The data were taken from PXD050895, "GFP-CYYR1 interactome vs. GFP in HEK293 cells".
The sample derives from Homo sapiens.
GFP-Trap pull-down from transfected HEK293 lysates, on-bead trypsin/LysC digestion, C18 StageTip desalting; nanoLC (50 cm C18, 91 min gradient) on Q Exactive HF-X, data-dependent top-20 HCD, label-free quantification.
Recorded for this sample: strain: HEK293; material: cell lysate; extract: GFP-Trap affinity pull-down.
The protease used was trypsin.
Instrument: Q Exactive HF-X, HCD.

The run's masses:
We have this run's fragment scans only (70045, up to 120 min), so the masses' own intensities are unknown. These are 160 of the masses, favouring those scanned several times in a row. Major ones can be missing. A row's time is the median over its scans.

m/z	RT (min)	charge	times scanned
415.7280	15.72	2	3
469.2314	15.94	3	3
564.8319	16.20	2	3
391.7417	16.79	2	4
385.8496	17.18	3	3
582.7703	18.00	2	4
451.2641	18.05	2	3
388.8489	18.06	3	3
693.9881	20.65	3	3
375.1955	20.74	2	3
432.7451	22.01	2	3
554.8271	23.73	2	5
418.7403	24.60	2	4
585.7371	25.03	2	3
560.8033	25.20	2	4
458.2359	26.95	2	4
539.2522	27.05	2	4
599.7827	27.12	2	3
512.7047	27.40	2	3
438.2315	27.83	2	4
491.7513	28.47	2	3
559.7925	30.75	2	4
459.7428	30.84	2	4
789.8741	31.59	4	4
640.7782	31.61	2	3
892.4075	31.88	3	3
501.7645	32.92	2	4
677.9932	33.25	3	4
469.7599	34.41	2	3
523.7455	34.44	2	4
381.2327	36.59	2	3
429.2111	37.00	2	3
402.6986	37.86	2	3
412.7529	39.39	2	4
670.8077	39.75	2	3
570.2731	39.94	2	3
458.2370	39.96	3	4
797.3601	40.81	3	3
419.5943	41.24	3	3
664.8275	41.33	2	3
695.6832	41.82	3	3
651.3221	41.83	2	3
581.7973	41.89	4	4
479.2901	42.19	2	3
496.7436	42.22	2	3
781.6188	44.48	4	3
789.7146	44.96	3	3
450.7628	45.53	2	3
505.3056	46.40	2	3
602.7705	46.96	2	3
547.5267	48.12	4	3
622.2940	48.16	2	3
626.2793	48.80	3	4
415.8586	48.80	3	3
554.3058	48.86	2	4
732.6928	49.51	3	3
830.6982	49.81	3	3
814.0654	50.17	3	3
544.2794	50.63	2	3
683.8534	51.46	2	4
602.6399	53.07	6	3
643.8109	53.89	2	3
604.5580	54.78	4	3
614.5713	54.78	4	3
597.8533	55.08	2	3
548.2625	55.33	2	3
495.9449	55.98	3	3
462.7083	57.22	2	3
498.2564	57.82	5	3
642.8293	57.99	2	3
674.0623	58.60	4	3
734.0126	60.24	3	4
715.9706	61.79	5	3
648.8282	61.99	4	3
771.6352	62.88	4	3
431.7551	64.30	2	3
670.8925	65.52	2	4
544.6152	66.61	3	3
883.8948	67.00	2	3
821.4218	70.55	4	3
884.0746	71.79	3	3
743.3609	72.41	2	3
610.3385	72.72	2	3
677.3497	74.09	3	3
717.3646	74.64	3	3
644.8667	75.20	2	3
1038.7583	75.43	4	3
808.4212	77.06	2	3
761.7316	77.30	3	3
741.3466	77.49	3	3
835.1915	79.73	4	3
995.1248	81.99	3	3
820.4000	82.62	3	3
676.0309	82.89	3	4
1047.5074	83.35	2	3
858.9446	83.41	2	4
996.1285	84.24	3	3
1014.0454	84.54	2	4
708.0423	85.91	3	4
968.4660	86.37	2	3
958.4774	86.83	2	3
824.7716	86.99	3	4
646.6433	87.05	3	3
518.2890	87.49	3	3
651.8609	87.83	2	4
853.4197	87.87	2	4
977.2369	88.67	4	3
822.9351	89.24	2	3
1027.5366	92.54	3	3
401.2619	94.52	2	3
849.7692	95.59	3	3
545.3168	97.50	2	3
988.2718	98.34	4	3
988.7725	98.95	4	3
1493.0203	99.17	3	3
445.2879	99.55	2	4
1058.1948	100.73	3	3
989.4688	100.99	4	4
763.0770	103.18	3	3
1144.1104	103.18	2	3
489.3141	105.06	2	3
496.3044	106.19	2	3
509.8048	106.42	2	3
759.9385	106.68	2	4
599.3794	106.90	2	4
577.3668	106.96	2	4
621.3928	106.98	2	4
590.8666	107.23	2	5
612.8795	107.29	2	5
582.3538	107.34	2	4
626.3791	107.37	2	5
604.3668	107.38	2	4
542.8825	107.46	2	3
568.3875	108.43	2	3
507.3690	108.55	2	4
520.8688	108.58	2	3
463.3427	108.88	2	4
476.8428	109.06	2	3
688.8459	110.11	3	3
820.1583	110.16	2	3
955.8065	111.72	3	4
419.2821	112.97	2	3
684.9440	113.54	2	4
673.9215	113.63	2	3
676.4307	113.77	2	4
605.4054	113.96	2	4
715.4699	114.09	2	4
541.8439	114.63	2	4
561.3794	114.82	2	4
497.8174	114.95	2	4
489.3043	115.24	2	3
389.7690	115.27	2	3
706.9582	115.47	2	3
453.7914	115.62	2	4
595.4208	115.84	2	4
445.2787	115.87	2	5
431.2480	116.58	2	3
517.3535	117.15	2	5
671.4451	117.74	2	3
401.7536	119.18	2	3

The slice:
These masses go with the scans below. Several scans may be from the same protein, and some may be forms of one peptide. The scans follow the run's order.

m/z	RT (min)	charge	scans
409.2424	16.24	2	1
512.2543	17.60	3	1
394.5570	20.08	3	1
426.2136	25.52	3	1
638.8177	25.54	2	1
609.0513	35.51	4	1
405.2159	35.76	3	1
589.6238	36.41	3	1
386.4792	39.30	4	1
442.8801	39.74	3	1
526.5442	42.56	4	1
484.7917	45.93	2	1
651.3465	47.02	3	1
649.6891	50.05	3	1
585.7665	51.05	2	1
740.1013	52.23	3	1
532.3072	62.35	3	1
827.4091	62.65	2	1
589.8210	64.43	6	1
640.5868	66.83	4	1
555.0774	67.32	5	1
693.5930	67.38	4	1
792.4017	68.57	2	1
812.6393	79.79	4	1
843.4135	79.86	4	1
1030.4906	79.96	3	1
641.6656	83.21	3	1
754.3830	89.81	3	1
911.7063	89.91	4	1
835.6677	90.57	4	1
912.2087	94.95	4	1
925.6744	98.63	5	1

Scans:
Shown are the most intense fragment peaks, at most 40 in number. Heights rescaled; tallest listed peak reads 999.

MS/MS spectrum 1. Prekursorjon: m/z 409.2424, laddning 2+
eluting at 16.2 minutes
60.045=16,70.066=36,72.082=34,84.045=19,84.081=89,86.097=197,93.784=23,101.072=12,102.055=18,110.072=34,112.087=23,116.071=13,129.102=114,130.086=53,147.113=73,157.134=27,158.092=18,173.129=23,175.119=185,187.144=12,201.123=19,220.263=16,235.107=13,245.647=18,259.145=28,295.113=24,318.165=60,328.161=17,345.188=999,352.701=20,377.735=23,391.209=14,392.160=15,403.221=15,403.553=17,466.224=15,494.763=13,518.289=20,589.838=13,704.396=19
Candidate peptides: {"LSVKENK": "90%"}
Matched peaks: 60.045: Imm-S, 72.082: Imm-V, 84.045: Imm-E-H2O, 84.081: Imm-K-NH3, 86.097: Imm-L/I, 102.055: Imm-E, 129.102: y(1)-H2O+, 130.086: y(1)-NH3+, 147.113: y(1)+, 173.129: a(2)+, 201.123: b(2)+, 352.701: y(6)++, 518.289: y(4)+, 704.396: y(6)+

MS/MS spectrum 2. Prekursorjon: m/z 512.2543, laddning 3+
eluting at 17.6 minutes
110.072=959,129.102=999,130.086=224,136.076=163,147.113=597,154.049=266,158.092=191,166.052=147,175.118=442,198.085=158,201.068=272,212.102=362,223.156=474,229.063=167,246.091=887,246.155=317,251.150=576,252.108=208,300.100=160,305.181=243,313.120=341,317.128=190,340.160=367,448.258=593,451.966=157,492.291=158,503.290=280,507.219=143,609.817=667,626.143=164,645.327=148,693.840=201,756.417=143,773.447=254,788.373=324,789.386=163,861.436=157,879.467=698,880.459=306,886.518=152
Candidate peptides: {"MNAPNQPPHKDTGK": "90%"}
Matched peaks: 110.072: Imm-H, 129.102: y(1)-H2O+, 130.086: y(1)-NH3+, 147.113: y(1)+, 229.063: b(2)-NH3+, 246.091: b(2)+, 300.100: b(3)-NH3+, 305.181: y(3)+, 317.128: b(3)+, 340.160: internal-PNQ, 609.817: y(11)++, 645.327: y(12)++, 693.840: y(13)-NH3++, 879.467: y(8)+

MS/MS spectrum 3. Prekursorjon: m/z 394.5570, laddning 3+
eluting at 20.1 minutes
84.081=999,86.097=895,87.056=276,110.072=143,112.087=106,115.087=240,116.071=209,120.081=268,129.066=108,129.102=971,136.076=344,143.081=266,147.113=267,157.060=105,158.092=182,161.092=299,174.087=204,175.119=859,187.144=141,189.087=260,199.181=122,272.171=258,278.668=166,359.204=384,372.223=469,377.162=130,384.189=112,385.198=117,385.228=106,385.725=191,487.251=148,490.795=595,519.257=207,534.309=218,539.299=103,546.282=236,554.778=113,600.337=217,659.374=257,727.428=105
Candidate peptides: {"NSPRPMKVPR": "99%"}
Matched peaks: 84.081: Imm-K-NH3, 87.056: a(1)+, 112.087: Imm-R-NH3, 158.092: y(1)-NH3+, 174.087: a(2)+, 175.119: y(1)+, 272.171: y(2)+, 490.795: y(8)++, 534.309: y(9)++, 727.428: y(6)+

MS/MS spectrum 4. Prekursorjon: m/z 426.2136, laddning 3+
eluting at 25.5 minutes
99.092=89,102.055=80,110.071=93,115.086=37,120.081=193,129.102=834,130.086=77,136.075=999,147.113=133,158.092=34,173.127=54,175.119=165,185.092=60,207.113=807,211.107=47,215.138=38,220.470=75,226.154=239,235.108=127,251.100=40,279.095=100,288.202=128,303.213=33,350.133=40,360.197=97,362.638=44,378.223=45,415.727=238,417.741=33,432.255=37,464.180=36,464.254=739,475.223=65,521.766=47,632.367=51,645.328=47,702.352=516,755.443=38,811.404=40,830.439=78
Candidate peptides: {"AYDPKGGLDNAR": "99%"}
Matched peaks: 136.075: Imm-Y, 158.092: y(1)-NH3+, 175.119: y(1)+, 207.113: a(2)+, 226.154: internal-PK, 235.108: b(2)+, 251.100: internal-YD-CO, 279.095: internal-YD, 350.133: b(3)+, 360.197: y(3)+, 415.727: y(8)++, 464.254: y(9)++, 475.223: y(4)+, 521.766: y(10)++, 645.328: y(6)+, 702.352: y(7)+, 830.439: y(8)+

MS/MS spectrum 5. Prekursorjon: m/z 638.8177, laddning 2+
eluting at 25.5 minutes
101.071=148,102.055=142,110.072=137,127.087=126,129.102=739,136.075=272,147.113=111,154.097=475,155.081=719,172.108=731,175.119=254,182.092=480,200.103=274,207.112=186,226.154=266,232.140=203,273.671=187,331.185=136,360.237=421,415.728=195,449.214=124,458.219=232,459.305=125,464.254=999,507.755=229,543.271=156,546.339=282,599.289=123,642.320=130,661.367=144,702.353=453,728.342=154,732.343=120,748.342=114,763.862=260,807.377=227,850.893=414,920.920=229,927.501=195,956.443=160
The same neutral mass as scan 4, at another charge and at about the same time. The peaks in common include that scan's y(1)+, y(7)+, y(8)++ and y(9)++.
Candidate peptides: {"AYDPKGGLDNAR": "90%"}
Matched peaks: 136.075: Imm-Y, 175.119: y(1)+, 207.112: a(2)+, 415.728: y(8)++, 464.254: y(9)++, 702.353: y(7)+, 927.501: y(9)+

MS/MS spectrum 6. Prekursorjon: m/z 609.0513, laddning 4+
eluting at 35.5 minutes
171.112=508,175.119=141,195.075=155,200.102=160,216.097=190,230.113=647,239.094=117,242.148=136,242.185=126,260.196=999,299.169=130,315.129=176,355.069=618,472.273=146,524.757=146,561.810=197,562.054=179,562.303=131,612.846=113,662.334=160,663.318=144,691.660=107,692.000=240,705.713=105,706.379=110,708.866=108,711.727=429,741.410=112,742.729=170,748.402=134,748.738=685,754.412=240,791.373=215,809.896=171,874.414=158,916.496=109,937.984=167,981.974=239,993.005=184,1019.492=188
Candidate peptides: {"TQIQSQESDLKSQEDDLNRAK": "90%"}
Matched peaks: 230.113: b(2)+, 708.866: y(12)++, 809.896: y(14)++, 874.414: y(15)++, 981.974: y(17)++

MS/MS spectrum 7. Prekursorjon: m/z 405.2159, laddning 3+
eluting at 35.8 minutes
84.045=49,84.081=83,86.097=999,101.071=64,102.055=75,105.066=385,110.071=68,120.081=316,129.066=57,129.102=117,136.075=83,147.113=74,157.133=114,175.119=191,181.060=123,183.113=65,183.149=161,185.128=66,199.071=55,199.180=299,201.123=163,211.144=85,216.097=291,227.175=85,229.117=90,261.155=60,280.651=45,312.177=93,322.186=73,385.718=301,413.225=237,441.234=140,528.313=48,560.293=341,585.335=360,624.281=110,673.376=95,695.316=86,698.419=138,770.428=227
Candidate peptides: {"SQVEPLFTHR": "99%"}
Matched peaks: 84.045: Imm-E-H2O, 86.097: Imm-L/I, 101.071: Imm-Q, 102.055: Imm-E, 110.071: Imm-H, 120.081: Imm-F, 175.119: y(1)+, 183.149: internal-PL-CO, 199.071: b(2)-NH3+, 201.123: internal-VE-CO, 211.144: internal-PL, 216.097: b(2)+, 229.117: internal-VE, 280.651: y(4)++, 312.177: y(2)+, 385.718: y(6)++, 413.225: y(3)+, 441.234: y(7)-H2O++, 560.293: y(4)+, 673.376: y(5)+, 770.428: y(6)+

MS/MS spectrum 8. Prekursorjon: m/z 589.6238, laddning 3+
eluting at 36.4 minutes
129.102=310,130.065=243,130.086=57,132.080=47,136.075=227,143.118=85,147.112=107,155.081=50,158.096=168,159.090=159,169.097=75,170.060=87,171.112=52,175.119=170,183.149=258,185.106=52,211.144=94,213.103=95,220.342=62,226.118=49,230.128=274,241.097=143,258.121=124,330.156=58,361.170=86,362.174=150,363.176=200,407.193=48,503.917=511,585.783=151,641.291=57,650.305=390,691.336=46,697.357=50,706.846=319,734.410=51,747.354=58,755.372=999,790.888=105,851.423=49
Candidate peptides: {"WAPLENRSPGPGSGGER": "99%"}
Matched peaks: 155.081: internal-PG, 159.090: Imm-W, 169.097: internal-AP, 175.119: y(1)+, 183.149: internal-PL-CO, 211.144: internal-PL, 230.128: a(2)+, 258.121: b(2)+, 330.156: y(7)++, 407.193: y(9)++, 503.917: y(15)+++, 585.783: y(12)++, 641.291: y(7)-H2O+, 650.305: y(13)++, 697.357: internal-PLENRS, 706.846: y(14)++, 755.372: y(15)++, 790.888: y(16)++

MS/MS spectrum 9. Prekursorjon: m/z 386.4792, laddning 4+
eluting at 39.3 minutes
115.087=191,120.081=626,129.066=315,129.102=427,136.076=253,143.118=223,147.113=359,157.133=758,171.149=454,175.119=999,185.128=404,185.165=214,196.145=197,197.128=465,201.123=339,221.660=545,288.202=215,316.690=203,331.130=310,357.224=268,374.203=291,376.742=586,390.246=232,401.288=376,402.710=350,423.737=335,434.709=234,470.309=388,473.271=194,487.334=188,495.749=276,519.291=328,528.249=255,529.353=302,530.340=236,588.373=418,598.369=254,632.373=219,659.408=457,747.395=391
Candidate peptides: {"LRSLQVVDLESRK": "99%"}
Matched peaks: 129.102: y(1)-H2O+, 147.113: y(1)+, 316.690: y(5)++, 357.224: b(3)+, 374.203: y(6)++, 390.246: y(3)+, 423.737: y(7)++, 470.309: b(4)+, 473.271: y(8)++, 519.291: y(4)+, 598.369: b(5)+, 632.373: y(5)+, 747.395: y(6)+

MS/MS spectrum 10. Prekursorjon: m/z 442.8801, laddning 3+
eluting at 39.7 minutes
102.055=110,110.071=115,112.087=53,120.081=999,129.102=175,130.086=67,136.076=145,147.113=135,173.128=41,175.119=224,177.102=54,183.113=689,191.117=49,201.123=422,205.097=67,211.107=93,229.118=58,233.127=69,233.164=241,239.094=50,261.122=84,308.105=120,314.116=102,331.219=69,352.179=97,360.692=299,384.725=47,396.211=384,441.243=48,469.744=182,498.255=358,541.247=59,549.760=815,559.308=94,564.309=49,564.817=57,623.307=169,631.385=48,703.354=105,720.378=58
Candidate peptides: {"EVCGFAPYERR": "99%"}
Matched peaks: 102.055: a(1)+, 112.087: Imm-R-NH3, 120.081: Imm-F, 136.076: Imm-Y, 175.119: y(1)+, 177.102: internal-GF-CO, 201.123: a(2)+, 205.097: internal-GF, 211.107: b(2)-H2O+, 229.118: b(2)+, 233.127: internal-PY-CO, 261.122: internal-PY, 308.105: internal-CGF, 314.116: b(3)-H2O+, 331.219: y(2)+, 352.179: y(5)-NH3++, 360.692: y(5)++, 396.211: y(6)++, 469.744: y(7)++, 498.255: y(8)++, 541.247: y(9)-NH3++, 549.760: y(9)++, 703.354: y(5)-NH3+, 720.378: y(5)+

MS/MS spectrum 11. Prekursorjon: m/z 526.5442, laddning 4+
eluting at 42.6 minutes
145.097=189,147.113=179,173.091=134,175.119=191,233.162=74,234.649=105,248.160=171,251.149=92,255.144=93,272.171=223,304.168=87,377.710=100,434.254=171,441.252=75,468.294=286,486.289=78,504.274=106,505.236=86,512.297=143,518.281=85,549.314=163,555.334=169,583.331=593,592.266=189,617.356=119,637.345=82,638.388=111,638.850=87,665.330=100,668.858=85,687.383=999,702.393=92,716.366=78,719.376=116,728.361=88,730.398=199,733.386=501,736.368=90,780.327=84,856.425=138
Candidate peptides: {"RVQGAAFPGRQPAELGPVPR": "99%"}
Matched peaks: 175.119: y(1)+, 234.649: y(4)++, 255.144: y(2)-NH3+, 272.171: y(2)+, 441.252: b(4)+, 468.294: y(4)+, 512.297: b(5)+, 555.334: a(6)+, 583.331: b(6)+, 638.388: y(6)+, 638.850: y(12)++, 668.858: b(13)++, 687.383: y(13)++, 730.398: b(7)+, 733.386: b(14)++

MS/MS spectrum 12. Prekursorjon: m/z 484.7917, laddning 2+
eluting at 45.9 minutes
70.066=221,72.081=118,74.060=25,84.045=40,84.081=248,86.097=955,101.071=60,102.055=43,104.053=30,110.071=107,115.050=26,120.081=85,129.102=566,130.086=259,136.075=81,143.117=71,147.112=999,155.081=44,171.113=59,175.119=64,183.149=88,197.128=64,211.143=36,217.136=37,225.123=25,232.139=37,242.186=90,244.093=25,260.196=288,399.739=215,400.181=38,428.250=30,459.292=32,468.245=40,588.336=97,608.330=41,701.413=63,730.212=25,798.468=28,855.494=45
Candidate peptides: {"LGPIEAIQK": "85%", "LGPIEAQIK": "15%"}
Matched peaks for the leading candidate: 70.066: Imm-P, 84.045: Imm-E-H2O, 84.081: Imm-K-NH3, 86.097: Imm-L/I, 101.071: Imm-Q, 102.055: Imm-E, 129.102: y(1)-H2O+, 130.086: y(1)-NH3+, 143.117: a(2)+, 147.112: y(1)+, 155.081: internal-GP, 171.113: b(2)+, 183.149: internal-PI-CO, 211.143: internal-PI, 399.739: y(7)++, 428.250: y(8)++, 459.292: y(4)+, 588.336: y(5)+, 701.413: y(6)+, 798.468: y(7)+, 855.494: y(8)+

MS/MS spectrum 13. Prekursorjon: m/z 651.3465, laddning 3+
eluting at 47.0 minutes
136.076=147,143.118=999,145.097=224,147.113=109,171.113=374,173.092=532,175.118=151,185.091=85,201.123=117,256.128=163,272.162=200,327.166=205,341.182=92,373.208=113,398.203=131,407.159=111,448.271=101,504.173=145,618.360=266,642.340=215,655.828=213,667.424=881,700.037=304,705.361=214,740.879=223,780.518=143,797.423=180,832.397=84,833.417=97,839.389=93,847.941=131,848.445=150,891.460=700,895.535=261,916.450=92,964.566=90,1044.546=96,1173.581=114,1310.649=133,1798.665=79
Candidate peptides: {"AVSTIAVHEKEESLWPR": "99%"}
Matched peaks: 143.118: a(2)+, 171.113: b(2)+, 175.118: y(1)+, 201.123: internal-SL, 341.182: b(4)-H2O+, 373.208: internal-STIA, 655.828: y(10)++, 705.361: y(11)++, 740.879: y(12)++, 797.423: y(13)++, 847.941: y(14)++, 848.445: y(14)++ isotope, 891.460: y(15)++, 916.450: y(7)+, 1044.546: y(8)+, 1173.581: y(9)+, 1310.649: y(10)+

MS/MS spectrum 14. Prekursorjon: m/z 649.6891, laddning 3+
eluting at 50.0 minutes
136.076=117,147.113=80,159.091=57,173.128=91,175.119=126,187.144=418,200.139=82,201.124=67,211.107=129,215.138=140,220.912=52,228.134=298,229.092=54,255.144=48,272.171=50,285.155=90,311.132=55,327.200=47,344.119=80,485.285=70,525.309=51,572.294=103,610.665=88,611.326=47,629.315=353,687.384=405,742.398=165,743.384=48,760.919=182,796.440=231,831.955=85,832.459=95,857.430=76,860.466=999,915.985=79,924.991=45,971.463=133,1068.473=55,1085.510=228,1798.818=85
Relative to scan 11, this peptide measures about 156.10 Da lighter. Recurring here: scan 11's y(1)+, y(2)+ and y(13)++. Shifted by that mass: that scan's b(4)+ to 285.155 (b(3)+ here).
Candidate peptides: {"VQGAAFPGRQPAELGPVPR": "90%"}
Matched peaks: 175.119: y(1)+, 200.139: a(2)+, 211.107: b(2)-NH3+, 228.134: b(2)+, 255.144: y(2)-NH3+, 272.171: y(2)+, 285.155: b(3)+, 525.309: y(5)+, 687.384: y(13)++, 760.919: y(14)++, 796.440: y(15)++, 831.955: y(16)++, 832.459: y(16)++ isotope, 860.466: y(17)++, 915.985: y(18)-NH3++
Likely interfering peptide: TLNNDLGPNWR/2 at m/z 650.33, with 215.138: b(2)+, 572.294: y(4)+, 629.315: y(5)+, 742.398: y(6)+, 857.430: y(7)+, 971.463: y(8)+, 1085.510: y(9)+

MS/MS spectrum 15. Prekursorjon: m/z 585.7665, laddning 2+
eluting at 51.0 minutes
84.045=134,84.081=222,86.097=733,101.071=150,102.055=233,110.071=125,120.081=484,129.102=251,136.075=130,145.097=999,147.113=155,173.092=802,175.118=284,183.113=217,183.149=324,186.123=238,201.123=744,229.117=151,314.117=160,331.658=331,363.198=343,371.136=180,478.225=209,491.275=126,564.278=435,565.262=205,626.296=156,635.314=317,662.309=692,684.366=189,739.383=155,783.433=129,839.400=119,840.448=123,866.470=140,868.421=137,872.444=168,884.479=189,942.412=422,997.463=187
Compared with scan 10, the neutral mass is about 156.10 Da lighter. The peaks in common include that scan's b(2)+ and y(1)+. Moved by the same mass: scan 10's y(5)+ to 564.278 (y(4)+ here).
Candidate peptides: {"EVCGFAPYER": "99%"}
Matched peaks: 84.045: Imm-E-H2O, 102.055: a(1)+, 120.081: Imm-F, 136.075: Imm-Y, 175.118: y(1)+, 201.123: a(2)+, 229.117: b(2)+, 314.117: b(3)-H2O+, 371.136: b(4)-H2O+, 564.278: y(4)+, 635.314: y(5)+, 839.400: y(7)+, 942.412: y(8)+
Likely interfering peptide: IGRIEDVTPIPSDSTR/3 at m/z 585.98, with 363.198: y(3)+, 478.225: y(4)+, 662.309: y(6)+, 684.366: b(6)+, 783.433: b(7)+, 872.444: y(8)+, 884.479: b(8)+

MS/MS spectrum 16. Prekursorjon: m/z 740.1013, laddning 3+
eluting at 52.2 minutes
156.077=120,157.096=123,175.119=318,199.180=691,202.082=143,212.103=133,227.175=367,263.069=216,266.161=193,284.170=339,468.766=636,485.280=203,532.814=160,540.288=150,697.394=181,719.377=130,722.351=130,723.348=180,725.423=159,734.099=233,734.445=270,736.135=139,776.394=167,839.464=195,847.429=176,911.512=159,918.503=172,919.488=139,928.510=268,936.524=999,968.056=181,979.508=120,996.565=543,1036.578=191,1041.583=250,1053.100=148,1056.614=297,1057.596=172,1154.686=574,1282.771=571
Candidate peptides: {"ILSTIDRELLKPNASVALHK": "99%"}
Matched peaks: 199.180: a(2)+, 212.103: internal-PN, 227.175: b(2)+, 266.161: y(2)-H2O+, 284.170: y(2)+, 468.766: y(9)++, 532.814: y(10)++, 725.423: y(7)+, 734.099: precursor-H2O+++, 839.464: y(8)+, 911.512: b(17)++, 918.503: y(9)-H2O+, 919.488: y(9)-NH3+, 928.510: b(8)+, 936.524: y(9)+, 968.056: b(18)++, 996.565: y(18)++, 1036.578: b(19)++, 1041.583: b(9)+, 1053.100: y(19)++, 1154.686: b(10)+, 1282.771: b(11)+

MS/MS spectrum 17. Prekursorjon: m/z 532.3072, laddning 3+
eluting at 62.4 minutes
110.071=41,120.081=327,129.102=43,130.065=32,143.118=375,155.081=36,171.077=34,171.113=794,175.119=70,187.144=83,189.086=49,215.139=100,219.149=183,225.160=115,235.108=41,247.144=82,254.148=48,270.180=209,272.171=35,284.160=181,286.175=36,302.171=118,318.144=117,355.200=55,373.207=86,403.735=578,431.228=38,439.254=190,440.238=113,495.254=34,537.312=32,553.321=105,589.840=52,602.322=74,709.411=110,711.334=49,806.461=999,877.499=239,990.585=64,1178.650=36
Candidate peptides: {"VAVFSTLAPGVLHGAR": "99%"}
Matched peaks: 110.071: Imm-H, 120.081: Imm-F, 143.118: a(2)+, 155.081: internal-PG, 171.077: internal-ST-H2O, 171.113: b(2)+, 175.119: y(1)+, 187.144: internal-TL-CO, 189.086: internal-ST, 215.139: internal-TL, 219.149: internal-VF-CO, 235.108: internal-FS, 247.144: internal-VF, 254.148: internal-PGV, 270.180: b(3)+, 284.160: internal-STL-H2O, 286.175: internal-TLA, 302.171: internal-STL, 373.207: internal-STLA, 403.735: y(8)++, 439.254: y(9)++, 440.238: y(4)+, 537.312: y(11)-H2O++, 553.321: y(5)+, 589.840: y(12)++, 709.411: y(7)+, 806.461: y(8)+, 877.499: y(9)+, 990.585: y(10)+, 1178.650: y(12)+

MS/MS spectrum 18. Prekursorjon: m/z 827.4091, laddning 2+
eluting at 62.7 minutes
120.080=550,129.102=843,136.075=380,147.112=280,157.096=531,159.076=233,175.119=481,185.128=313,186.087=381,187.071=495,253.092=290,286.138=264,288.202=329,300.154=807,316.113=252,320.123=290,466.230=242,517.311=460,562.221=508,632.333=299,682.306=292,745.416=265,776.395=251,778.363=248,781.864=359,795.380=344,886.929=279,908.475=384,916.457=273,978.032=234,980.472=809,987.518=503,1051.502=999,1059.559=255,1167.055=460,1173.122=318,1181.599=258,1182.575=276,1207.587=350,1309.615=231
Candidate peptides: {"LADFGVAGQLTDTM[Oxidation]AK": "99%"}
Matched peaks: 120.080: Imm-F, 129.102: y(1)-H2O+, 147.112: y(1)+, 185.128: b(2)+, 300.154: b(3)+, 320.123: internal-DFG, 466.230: y(4)+, 682.306: y(6)+, 778.363: y(7)-NH3+, 795.380: y(7)+, 980.472: y(9)+, 1051.502: y(10)+, 1207.587: y(12)+

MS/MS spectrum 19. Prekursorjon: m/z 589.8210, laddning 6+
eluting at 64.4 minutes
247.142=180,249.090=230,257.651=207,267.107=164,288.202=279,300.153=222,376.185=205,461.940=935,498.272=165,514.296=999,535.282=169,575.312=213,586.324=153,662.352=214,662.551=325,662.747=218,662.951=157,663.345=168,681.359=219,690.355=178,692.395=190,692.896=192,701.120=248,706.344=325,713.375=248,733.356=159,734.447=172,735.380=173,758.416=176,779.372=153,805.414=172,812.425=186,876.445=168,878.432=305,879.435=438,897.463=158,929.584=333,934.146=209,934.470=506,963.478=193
Candidate peptides: {"IIIKEHPVIESHPDNALEDLRLDKPFPELR": "60%"}
Matched peaks: 257.651: y(4)++, 288.202: y(2)+, 461.940: y(11)+++, 514.296: y(4)+, 663.345: internal-PVIESH, 692.395: y(11)++, 692.896: y(11)++ isotope, 713.375: y(18)+++, 734.447: b(6)+, 758.416: y(6)+, 897.463: b(16)++, 934.146: y(24)+++

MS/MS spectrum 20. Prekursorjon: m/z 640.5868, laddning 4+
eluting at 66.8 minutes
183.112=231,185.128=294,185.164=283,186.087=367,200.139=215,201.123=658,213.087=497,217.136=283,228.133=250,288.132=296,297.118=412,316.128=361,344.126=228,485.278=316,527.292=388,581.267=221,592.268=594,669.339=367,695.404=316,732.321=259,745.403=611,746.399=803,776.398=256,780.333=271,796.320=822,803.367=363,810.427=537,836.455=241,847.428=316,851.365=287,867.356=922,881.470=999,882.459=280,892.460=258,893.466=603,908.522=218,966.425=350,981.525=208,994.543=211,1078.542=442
Candidate peptides: {"EGQGNLPVRGTIPDMIADSGKYIK": "90%"}
Matched peaks: 297.118: b(3)-H2O+, 344.126: internal-PDM, 581.267: b(6)-H2O+, 669.339: y(12)++, 695.404: y(6)+, 776.398: y(14)++, 810.427: y(7)+, 881.470: y(8)+, 994.543: y(9)+

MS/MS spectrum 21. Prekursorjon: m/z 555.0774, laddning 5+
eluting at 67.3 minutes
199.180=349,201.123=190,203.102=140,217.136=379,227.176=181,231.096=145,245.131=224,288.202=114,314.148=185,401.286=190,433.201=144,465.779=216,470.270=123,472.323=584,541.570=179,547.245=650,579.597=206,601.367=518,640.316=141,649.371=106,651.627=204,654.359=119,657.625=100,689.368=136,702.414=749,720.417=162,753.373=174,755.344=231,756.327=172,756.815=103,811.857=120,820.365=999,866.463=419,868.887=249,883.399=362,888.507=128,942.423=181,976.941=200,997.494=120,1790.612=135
Candidate peptides: {"KGYFEDRRPSANCDPFSVTEALIR": "90%"}
Matched peaks: 199.180: internal-LI-CO, 201.123: internal-VT, 203.102: internal-TE-CO, 227.176: internal-LI, 231.096: internal-TE, 288.202: y(2)+, 401.286: y(3)+, 472.323: y(4)+, 547.245: b(14)+++, 579.597: b(15)+++, 601.367: y(5)+, 657.625: b(17)+++, 702.414: y(6)+, 811.857: b(14)-NH3++, 820.365: b(14)++, 868.887: b(15)++, 888.507: y(8)+, 942.423: b(16)++, 976.941: b(17)-H2O++

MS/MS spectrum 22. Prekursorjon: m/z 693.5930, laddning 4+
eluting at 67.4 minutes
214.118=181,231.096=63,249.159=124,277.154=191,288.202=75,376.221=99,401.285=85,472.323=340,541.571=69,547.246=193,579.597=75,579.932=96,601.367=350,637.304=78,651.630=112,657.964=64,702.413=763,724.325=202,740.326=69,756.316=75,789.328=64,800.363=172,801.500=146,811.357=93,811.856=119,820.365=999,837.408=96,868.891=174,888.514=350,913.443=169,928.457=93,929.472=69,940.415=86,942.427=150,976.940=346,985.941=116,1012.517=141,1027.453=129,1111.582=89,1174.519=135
Same neutral mass as scan 21, at another charge and at about the same time. Recurring here: that scan's b(15)+++, b(16)++, y(2)+, y(3)+, y(4)+, y(5)+, y(6)+ and y(8)+.
Candidate peptides: {"KGYFEDRRPSANCDPFSVTEALIR": "90%"}
Matched peaks: 231.096: internal-TE, 288.202: y(2)+, 401.285: y(3)+, 472.323: y(4)+, 547.246: b(14)+++, 579.597: b(15)+++, 579.932: b(15)+++ isotope, 601.367: y(5)+, 702.413: y(6)+, 740.326: b(6)+, 811.357: b(14)-H2O++, 811.856: b(14)-NH3++, 820.365: b(14)++, 868.891: b(15)++, 888.514: y(8)+, 929.472: y(17)-H2O++, 942.427: b(16)++, 976.940: b(17)-H2O++, 985.941: b(17)++
Likely interfering peptide: YLVVLYYNANR/2 at m/z 694.37, with 277.154: b(2)+, 376.221: b(3)+, 637.304: y(5)+, 800.363: y(6)+, 1012.517: y(8)+, 1111.582: y(9)+

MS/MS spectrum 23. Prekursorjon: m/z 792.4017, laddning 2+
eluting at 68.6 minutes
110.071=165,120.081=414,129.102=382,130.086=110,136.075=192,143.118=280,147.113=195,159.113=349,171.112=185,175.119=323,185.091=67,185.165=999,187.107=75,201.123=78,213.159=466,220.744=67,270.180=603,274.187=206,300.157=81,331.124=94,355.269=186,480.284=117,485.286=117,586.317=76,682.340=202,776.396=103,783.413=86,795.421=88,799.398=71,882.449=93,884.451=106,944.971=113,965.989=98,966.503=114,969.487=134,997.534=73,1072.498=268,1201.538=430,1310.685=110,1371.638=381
Candidate peptides: {"VIGIECSSISDYAVK": "99%"}
Matched peaks: 129.102: y(1)-H2O+, 130.086: y(1)-NH3+, 136.075: Imm-Y, 143.118: internal-IG-CO, 147.113: y(1)+, 171.112: internal-IG, 185.165: a(2)+, 201.123: internal-SI, 213.159: b(2)+, 270.180: b(3)+, 300.157: internal-GIE, 480.284: y(4)+, 682.340: y(6)+, 795.421: y(7)+, 882.449: y(8)+, 884.451: b(9)-H2O+, 969.487: y(9)+, 1072.498: y(10)+, 1201.538: y(11)+, 1371.638: y(13)+

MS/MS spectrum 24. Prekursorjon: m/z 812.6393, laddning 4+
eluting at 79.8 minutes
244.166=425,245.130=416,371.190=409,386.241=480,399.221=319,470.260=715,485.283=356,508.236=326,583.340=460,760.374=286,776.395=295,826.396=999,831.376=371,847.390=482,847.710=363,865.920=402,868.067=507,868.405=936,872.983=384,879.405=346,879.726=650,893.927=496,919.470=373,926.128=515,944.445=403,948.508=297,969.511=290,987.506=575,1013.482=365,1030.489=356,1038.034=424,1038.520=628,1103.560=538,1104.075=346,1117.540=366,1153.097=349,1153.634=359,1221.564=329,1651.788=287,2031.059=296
Candidate peptides: not identified

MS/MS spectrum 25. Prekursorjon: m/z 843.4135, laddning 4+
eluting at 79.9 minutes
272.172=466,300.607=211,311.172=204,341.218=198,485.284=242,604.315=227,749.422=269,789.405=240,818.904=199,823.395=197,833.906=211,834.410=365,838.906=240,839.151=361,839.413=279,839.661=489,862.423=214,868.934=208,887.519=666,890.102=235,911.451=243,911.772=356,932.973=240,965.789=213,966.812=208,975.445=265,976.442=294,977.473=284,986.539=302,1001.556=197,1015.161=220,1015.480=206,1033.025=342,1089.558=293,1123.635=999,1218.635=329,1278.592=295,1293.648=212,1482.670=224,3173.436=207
Candidate peptides: {"QTVFYM[Oxidation]EDYLTVKTGEEIFGTIGM[Oxidation]RPNAK": "90%"}
Matched peaks: 311.172: b(3)-H2O+, 604.315: y(11)++, 789.405: y(7)+, 838.906: precursor-H2O++++, 839.151: precursor-NH3++++, 862.423: y(23)+++, 868.934: y(16)++, 911.451: y(24)+++, 932.973: y(17)++, 965.789: y(25)+++, 1033.025: y(19)++, 1089.558: y(20)++

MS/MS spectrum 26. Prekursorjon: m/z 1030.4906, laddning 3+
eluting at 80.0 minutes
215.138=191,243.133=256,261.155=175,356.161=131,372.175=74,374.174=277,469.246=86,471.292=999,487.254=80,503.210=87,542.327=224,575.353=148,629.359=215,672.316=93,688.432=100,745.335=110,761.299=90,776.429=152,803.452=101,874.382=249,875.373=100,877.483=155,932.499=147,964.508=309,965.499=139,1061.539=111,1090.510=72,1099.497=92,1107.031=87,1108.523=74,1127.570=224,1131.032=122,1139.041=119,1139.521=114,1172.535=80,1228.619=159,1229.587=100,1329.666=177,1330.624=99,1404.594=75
Candidate peptides: {"EIMLEEEPSITSGESQTTYSTFSAPLNK": "99%"}
Matched peaks: 215.138: a(2)+, 243.133: b(2)+, 261.155: y(2)+, 356.161: b(3)-H2O+, 372.175: internal-LEE, 374.174: b(3)+, 469.246: b(4)-H2O+, 471.292: y(4)+, 487.254: b(4)+, 542.327: y(5)+, 629.359: y(6)+, 745.335: b(6)+, 776.429: y(7)+, 874.382: b(7)+, 877.483: y(8)+, 964.508: y(9)+, 1108.523: y(21)++, 1127.570: y(10)+, 1228.619: y(11)+, 1329.666: y(12)+
Likely interfering peptide: LTPLPEDNSM[Oxidation]NVDQDGDPSDRMEVQEQEEDISSLIR/4 at m/z 1030.22, with 575.353: y(5)+, 688.432: y(6)+, 932.499: y(8)+, 1061.539: y(9)+

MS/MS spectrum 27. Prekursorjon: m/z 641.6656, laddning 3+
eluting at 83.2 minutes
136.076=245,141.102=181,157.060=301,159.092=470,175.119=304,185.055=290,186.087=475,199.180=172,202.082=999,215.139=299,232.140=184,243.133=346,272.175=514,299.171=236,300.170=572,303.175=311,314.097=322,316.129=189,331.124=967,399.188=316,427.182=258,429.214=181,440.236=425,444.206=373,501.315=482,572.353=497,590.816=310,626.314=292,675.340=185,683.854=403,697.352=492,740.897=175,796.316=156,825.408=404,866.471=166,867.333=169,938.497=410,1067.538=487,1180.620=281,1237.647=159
Candidate peptides: {"SNELIWLELQAWHAGR": "99%"}
Matched peaks: 159.092: Imm-W, 175.119: y(1)+, 185.055: b(2)-NH3+, 202.082: b(2)+, 215.139: internal-EL-CO, 232.140: y(2)+, 243.133: internal-EL, 272.175: internal-IW-CO, 300.170: internal-IW, 303.175: y(3)+, 314.097: b(3)-NH3+, 331.124: b(3)+, 427.182: b(4)-NH3+, 429.214: internal-WLE, 440.236: y(4)+, 444.206: b(4)+, 590.816: y(10)++, 626.314: y(5)+, 675.340: y(11)-NH3++, 683.854: y(11)++, 697.352: y(6)+, 825.408: y(7)+, 938.497: y(8)+, 1067.538: y(9)+, 1180.620: y(10)+

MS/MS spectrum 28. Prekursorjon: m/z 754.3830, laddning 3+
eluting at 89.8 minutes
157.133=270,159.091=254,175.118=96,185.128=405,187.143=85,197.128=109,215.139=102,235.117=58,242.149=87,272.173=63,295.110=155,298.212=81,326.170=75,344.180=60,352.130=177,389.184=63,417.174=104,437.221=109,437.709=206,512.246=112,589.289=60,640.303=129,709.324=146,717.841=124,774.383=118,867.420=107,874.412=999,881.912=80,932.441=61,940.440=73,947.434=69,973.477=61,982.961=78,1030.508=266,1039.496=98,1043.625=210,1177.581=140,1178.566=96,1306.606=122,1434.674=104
Candidate peptides: {"LALTEWLQEFGVPHQYSSR": "99%"}
Matched peaks: 157.133: a(2)+, 159.091: Imm-W, 175.118: y(1)+, 185.128: b(2)+, 187.143: internal-LT-CO, 197.128: internal-VP, 215.139: internal-LT, 235.117: internal-PH, 242.149: internal-LQ, 298.212: b(3)+, 326.170: internal-LTE-H2O, 344.180: internal-LTE, 389.184: y(6)++, 417.174: internal-TEW, 437.709: y(7)++, 512.246: y(4)+, 589.289: y(10)++, 640.303: y(5)+, 709.324: y(12)-NH3++, 717.841: y(12)++, 774.383: y(13)++, 867.420: y(14)++, 874.412: y(7)+, 973.477: y(8)+, 1030.508: y(9)+, 1177.581: y(10)+, 1306.606: y(11)+, 1434.674: y(12)+

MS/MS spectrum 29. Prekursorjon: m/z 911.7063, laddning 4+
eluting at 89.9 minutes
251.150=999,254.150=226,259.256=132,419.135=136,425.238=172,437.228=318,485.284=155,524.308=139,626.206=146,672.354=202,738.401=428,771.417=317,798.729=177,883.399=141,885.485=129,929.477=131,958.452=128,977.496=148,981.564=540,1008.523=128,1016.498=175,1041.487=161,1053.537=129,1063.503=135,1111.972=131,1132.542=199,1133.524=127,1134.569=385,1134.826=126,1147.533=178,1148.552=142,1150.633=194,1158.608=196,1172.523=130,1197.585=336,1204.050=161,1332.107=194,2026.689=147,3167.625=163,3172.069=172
Candidate peptides: {"IHWWENVYGFDM[Oxidation]SCIKDVAIKE[Dehydrated]PLVDVVDPK": "5%", "IHWWE[Dehydrated]NVYGFDM[Oxidation]SCIKDVAIKEPLVDVVDPK": "5%", "IHWWENVYGFDM[Oxidation]S[Dehydrated]CIKDVAIKEPLVDVVDPK": "5%", "IHWWENVYGFDM[Oxidation]SCIKD[Dehydrated]VAIKEPLVDVVDPK": "5%"}
Matched peaks for the leading candidate: 251.150: b(2)+, 425.238: internal-PLVD, 437.228: b(3)+, 524.308: internal-PLVDV, 672.354: y(6)+, 771.417: y(7)+, 958.452: b(24)+++, 981.564: y(9)+, 1111.972: b(18)-NH3++, 1204.050: b(20)-NH3++, 1332.107: b(22)++

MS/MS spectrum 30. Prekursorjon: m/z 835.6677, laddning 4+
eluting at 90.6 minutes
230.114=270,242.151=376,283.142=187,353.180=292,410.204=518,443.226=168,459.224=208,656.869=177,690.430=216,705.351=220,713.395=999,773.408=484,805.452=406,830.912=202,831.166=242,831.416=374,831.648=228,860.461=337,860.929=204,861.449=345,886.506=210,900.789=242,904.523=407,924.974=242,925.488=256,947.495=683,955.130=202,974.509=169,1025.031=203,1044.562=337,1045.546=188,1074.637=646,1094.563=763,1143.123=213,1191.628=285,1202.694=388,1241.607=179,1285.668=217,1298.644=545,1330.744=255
Candidate peptides: {"QTVFYMEDYLTVKTGEEIFGTIGMRPNAK as its M+1 isotope": "90%"}
Matched peaks: 230.114: b(2)+, 410.204: internal-VFY, 459.224: b(4)-NH3+, 773.408: y(7)+, 830.912: precursor-H2O++++, 831.166: precursor-NH3++++, 831.416: precursor-NH3++++ isotope, 860.929: y(16)++, 886.506: y(8)+, 900.789: y(24)+++, 924.974: y(17)++, 955.130: y(25)+++, 974.509: y(18)++, 1025.031: y(19)++, 1044.562: y(10)+, 1191.628: y(11)+

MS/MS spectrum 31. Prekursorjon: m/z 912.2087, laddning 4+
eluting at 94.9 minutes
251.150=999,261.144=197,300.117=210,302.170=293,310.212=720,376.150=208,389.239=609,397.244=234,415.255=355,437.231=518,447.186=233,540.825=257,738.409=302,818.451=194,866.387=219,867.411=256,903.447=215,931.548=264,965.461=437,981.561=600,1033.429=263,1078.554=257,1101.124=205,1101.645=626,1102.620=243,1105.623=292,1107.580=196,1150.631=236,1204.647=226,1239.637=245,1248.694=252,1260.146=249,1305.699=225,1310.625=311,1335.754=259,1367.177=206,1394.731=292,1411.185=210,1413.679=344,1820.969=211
Candidate peptides: {"IHWWENVYGFDMSCIKDVAIKEPLVDVVDPK": "60%"}
Matched peaks: 251.150: b(2)+, 310.212: internal-PLV, 437.231: b(3)+, 866.387: b(6)+, 965.461: b(7)+, 981.561: y(9)+

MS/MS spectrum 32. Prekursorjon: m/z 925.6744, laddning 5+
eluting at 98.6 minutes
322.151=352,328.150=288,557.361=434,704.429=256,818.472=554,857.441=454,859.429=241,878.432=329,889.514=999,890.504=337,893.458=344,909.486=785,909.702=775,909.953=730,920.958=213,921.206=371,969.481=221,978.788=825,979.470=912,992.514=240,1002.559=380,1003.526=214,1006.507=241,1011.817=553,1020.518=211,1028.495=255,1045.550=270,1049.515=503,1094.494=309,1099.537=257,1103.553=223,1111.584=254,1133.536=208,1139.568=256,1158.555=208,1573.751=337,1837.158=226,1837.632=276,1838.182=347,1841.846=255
Candidate peptides: {"YTKPNGDKELSEAEKIMLSFHEEQEVLPETFLANFPSLIK as its M+2 isotope": "55%"}
Matched peaks: 328.150: internal-PET, 557.361: y(5)+, 704.429: y(6)+, 818.472: y(7)+, 889.514: y(8)+, 893.458: b(16)-H2O++, 909.486: y(16)++, 978.788: b(25)+++, 1011.817: b(26)+++, 1049.515: b(27)+++, 1158.555: b(30)+++, 1573.751: b(27)++

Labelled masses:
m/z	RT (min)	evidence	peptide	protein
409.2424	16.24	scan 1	LSVKENK	WDR73
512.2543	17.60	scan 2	MNAPNQPPHKDTGK	MAP3K4
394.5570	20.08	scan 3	NSPRPMKVPR	MAP3K4
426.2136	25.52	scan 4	AYDPKGGLDNAR	GLUL
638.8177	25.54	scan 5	AYDPKGGLDNAR	GLUL
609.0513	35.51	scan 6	TQIQSQESDLKSQEDDLNRAK	EPS15L1
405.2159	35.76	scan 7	SQVEPLFTHR	WDR73
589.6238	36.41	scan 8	WAPLENRSPGPGSGGER	WDR73
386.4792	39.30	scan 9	LRSLQVVDLESRK	WDR73
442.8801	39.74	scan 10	EVCGFAPYERR	RPL36
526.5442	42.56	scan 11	RVQGAAFPGRQPAELGPVPR	PIDD1
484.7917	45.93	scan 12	LGPIEAIQK	MAP3K4
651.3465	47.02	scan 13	AVSTIAVHEKEESLWPR	WDR73
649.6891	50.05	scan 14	VQGAAFPGRQPAELGPVPR	PIDD1
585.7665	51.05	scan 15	EVCGFAPYER	RPL36
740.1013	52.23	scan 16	ILSTIDRELLKPNASVALHK	PSMC4
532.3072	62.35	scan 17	VAVFSTLAPGVLHGAR	WDR73
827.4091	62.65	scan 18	LADFGVAGQLTDTM[Oxidation]AK	STK3 (or a close relative)
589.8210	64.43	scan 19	IIIKEHPVIESHPDNALEDLRLDKPFPELR (uncertain)	NAE1, if the peptide is right
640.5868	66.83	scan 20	EGQGNLPVRGTIPDMIADSGKYIK	NAE1
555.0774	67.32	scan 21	KGYFEDRRPSANCDPFSVTEALIR	GLUL
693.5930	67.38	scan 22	KGYFEDRRPSANCDPFSVTEALIR	GLUL
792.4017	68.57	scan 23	VIGIECSSISDYAVK	PRMT1
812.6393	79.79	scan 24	no label	-
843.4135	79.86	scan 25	QTVFYM[Oxidation]EDYLTVKTGEEIFGTIGM[Oxidation]RPNAK	PRMT1
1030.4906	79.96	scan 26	EIMLEEEPSITSGESQTTYSTFSAPLNK	WDCP
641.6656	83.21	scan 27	SNELIWLELQAWHAGR	MAP3K4
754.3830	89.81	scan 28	LALTEWLQEFGVPHQYSSR	OGA
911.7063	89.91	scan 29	IHWWENVYGFDM[Oxidation]SCIKDVAIKE[Dehydrated]PLVDVVDPK (only a guess)	PRMT1, if the peptide is right
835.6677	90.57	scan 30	QTVFYMEDYLTVKTGEEIFGTIGMRPNAK as its M+1 isotope	PRMT1
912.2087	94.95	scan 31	IHWWENVYGFDMSCIKDVAIKEPLVDVVDPK (uncertain)	PRMT1, if the peptide is right
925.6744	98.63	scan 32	YTKPNGDKELSEAEKIMLSFHEEQEVLPETFLANFPSLIK as its M+2 isotope (uncertain)	OGA, if the peptide is right

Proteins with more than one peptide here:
- Scans 1, 7, 8, 9, 13 and 17: 6 peptides of Integrator complex assembly factor WDR73 (WDR73, Q6P4I2). These scans cover residues 60-66, 122-167, 209-225 and 319-328 of its 378 residues.
- Scans 2, 3, 12 and 27: 4 peptides of Mitogen-activated protein kinase kinase kinase 4 (MAP3K4, Q9Y6R4). These scans cover residues 117-130, 260-275, 1147-1156 and 1291-1299 of its 1608 residues.
- Scans 4, 5, 21 and 22: 2 peptides of Glutamine synthetase (GLUL, P15104). These scans cover residues 287-298 and 334-357 of its 373 residues.
- Scans 10 and 15: 2 peptides of Large ribosomal subunit protein eL36 (RPL36, Q9Y3U8). These scans cover residues 46-56 of its 105 residues.
- Scans 11 and 14: 2 peptides of PIDD1 alternative open reading frame protein (PIDD1, C0HMD6). These scans cover residues 36-55 of its 171 residues.
- Scans 23, 25 and 30: 2 peptides of Protein arginine N-methyltransferase 1 (PRMT1, Q99873). These scans cover residues 114-128 and 314-342 of its 371 residues. Scans 29 and 31 may belong here too.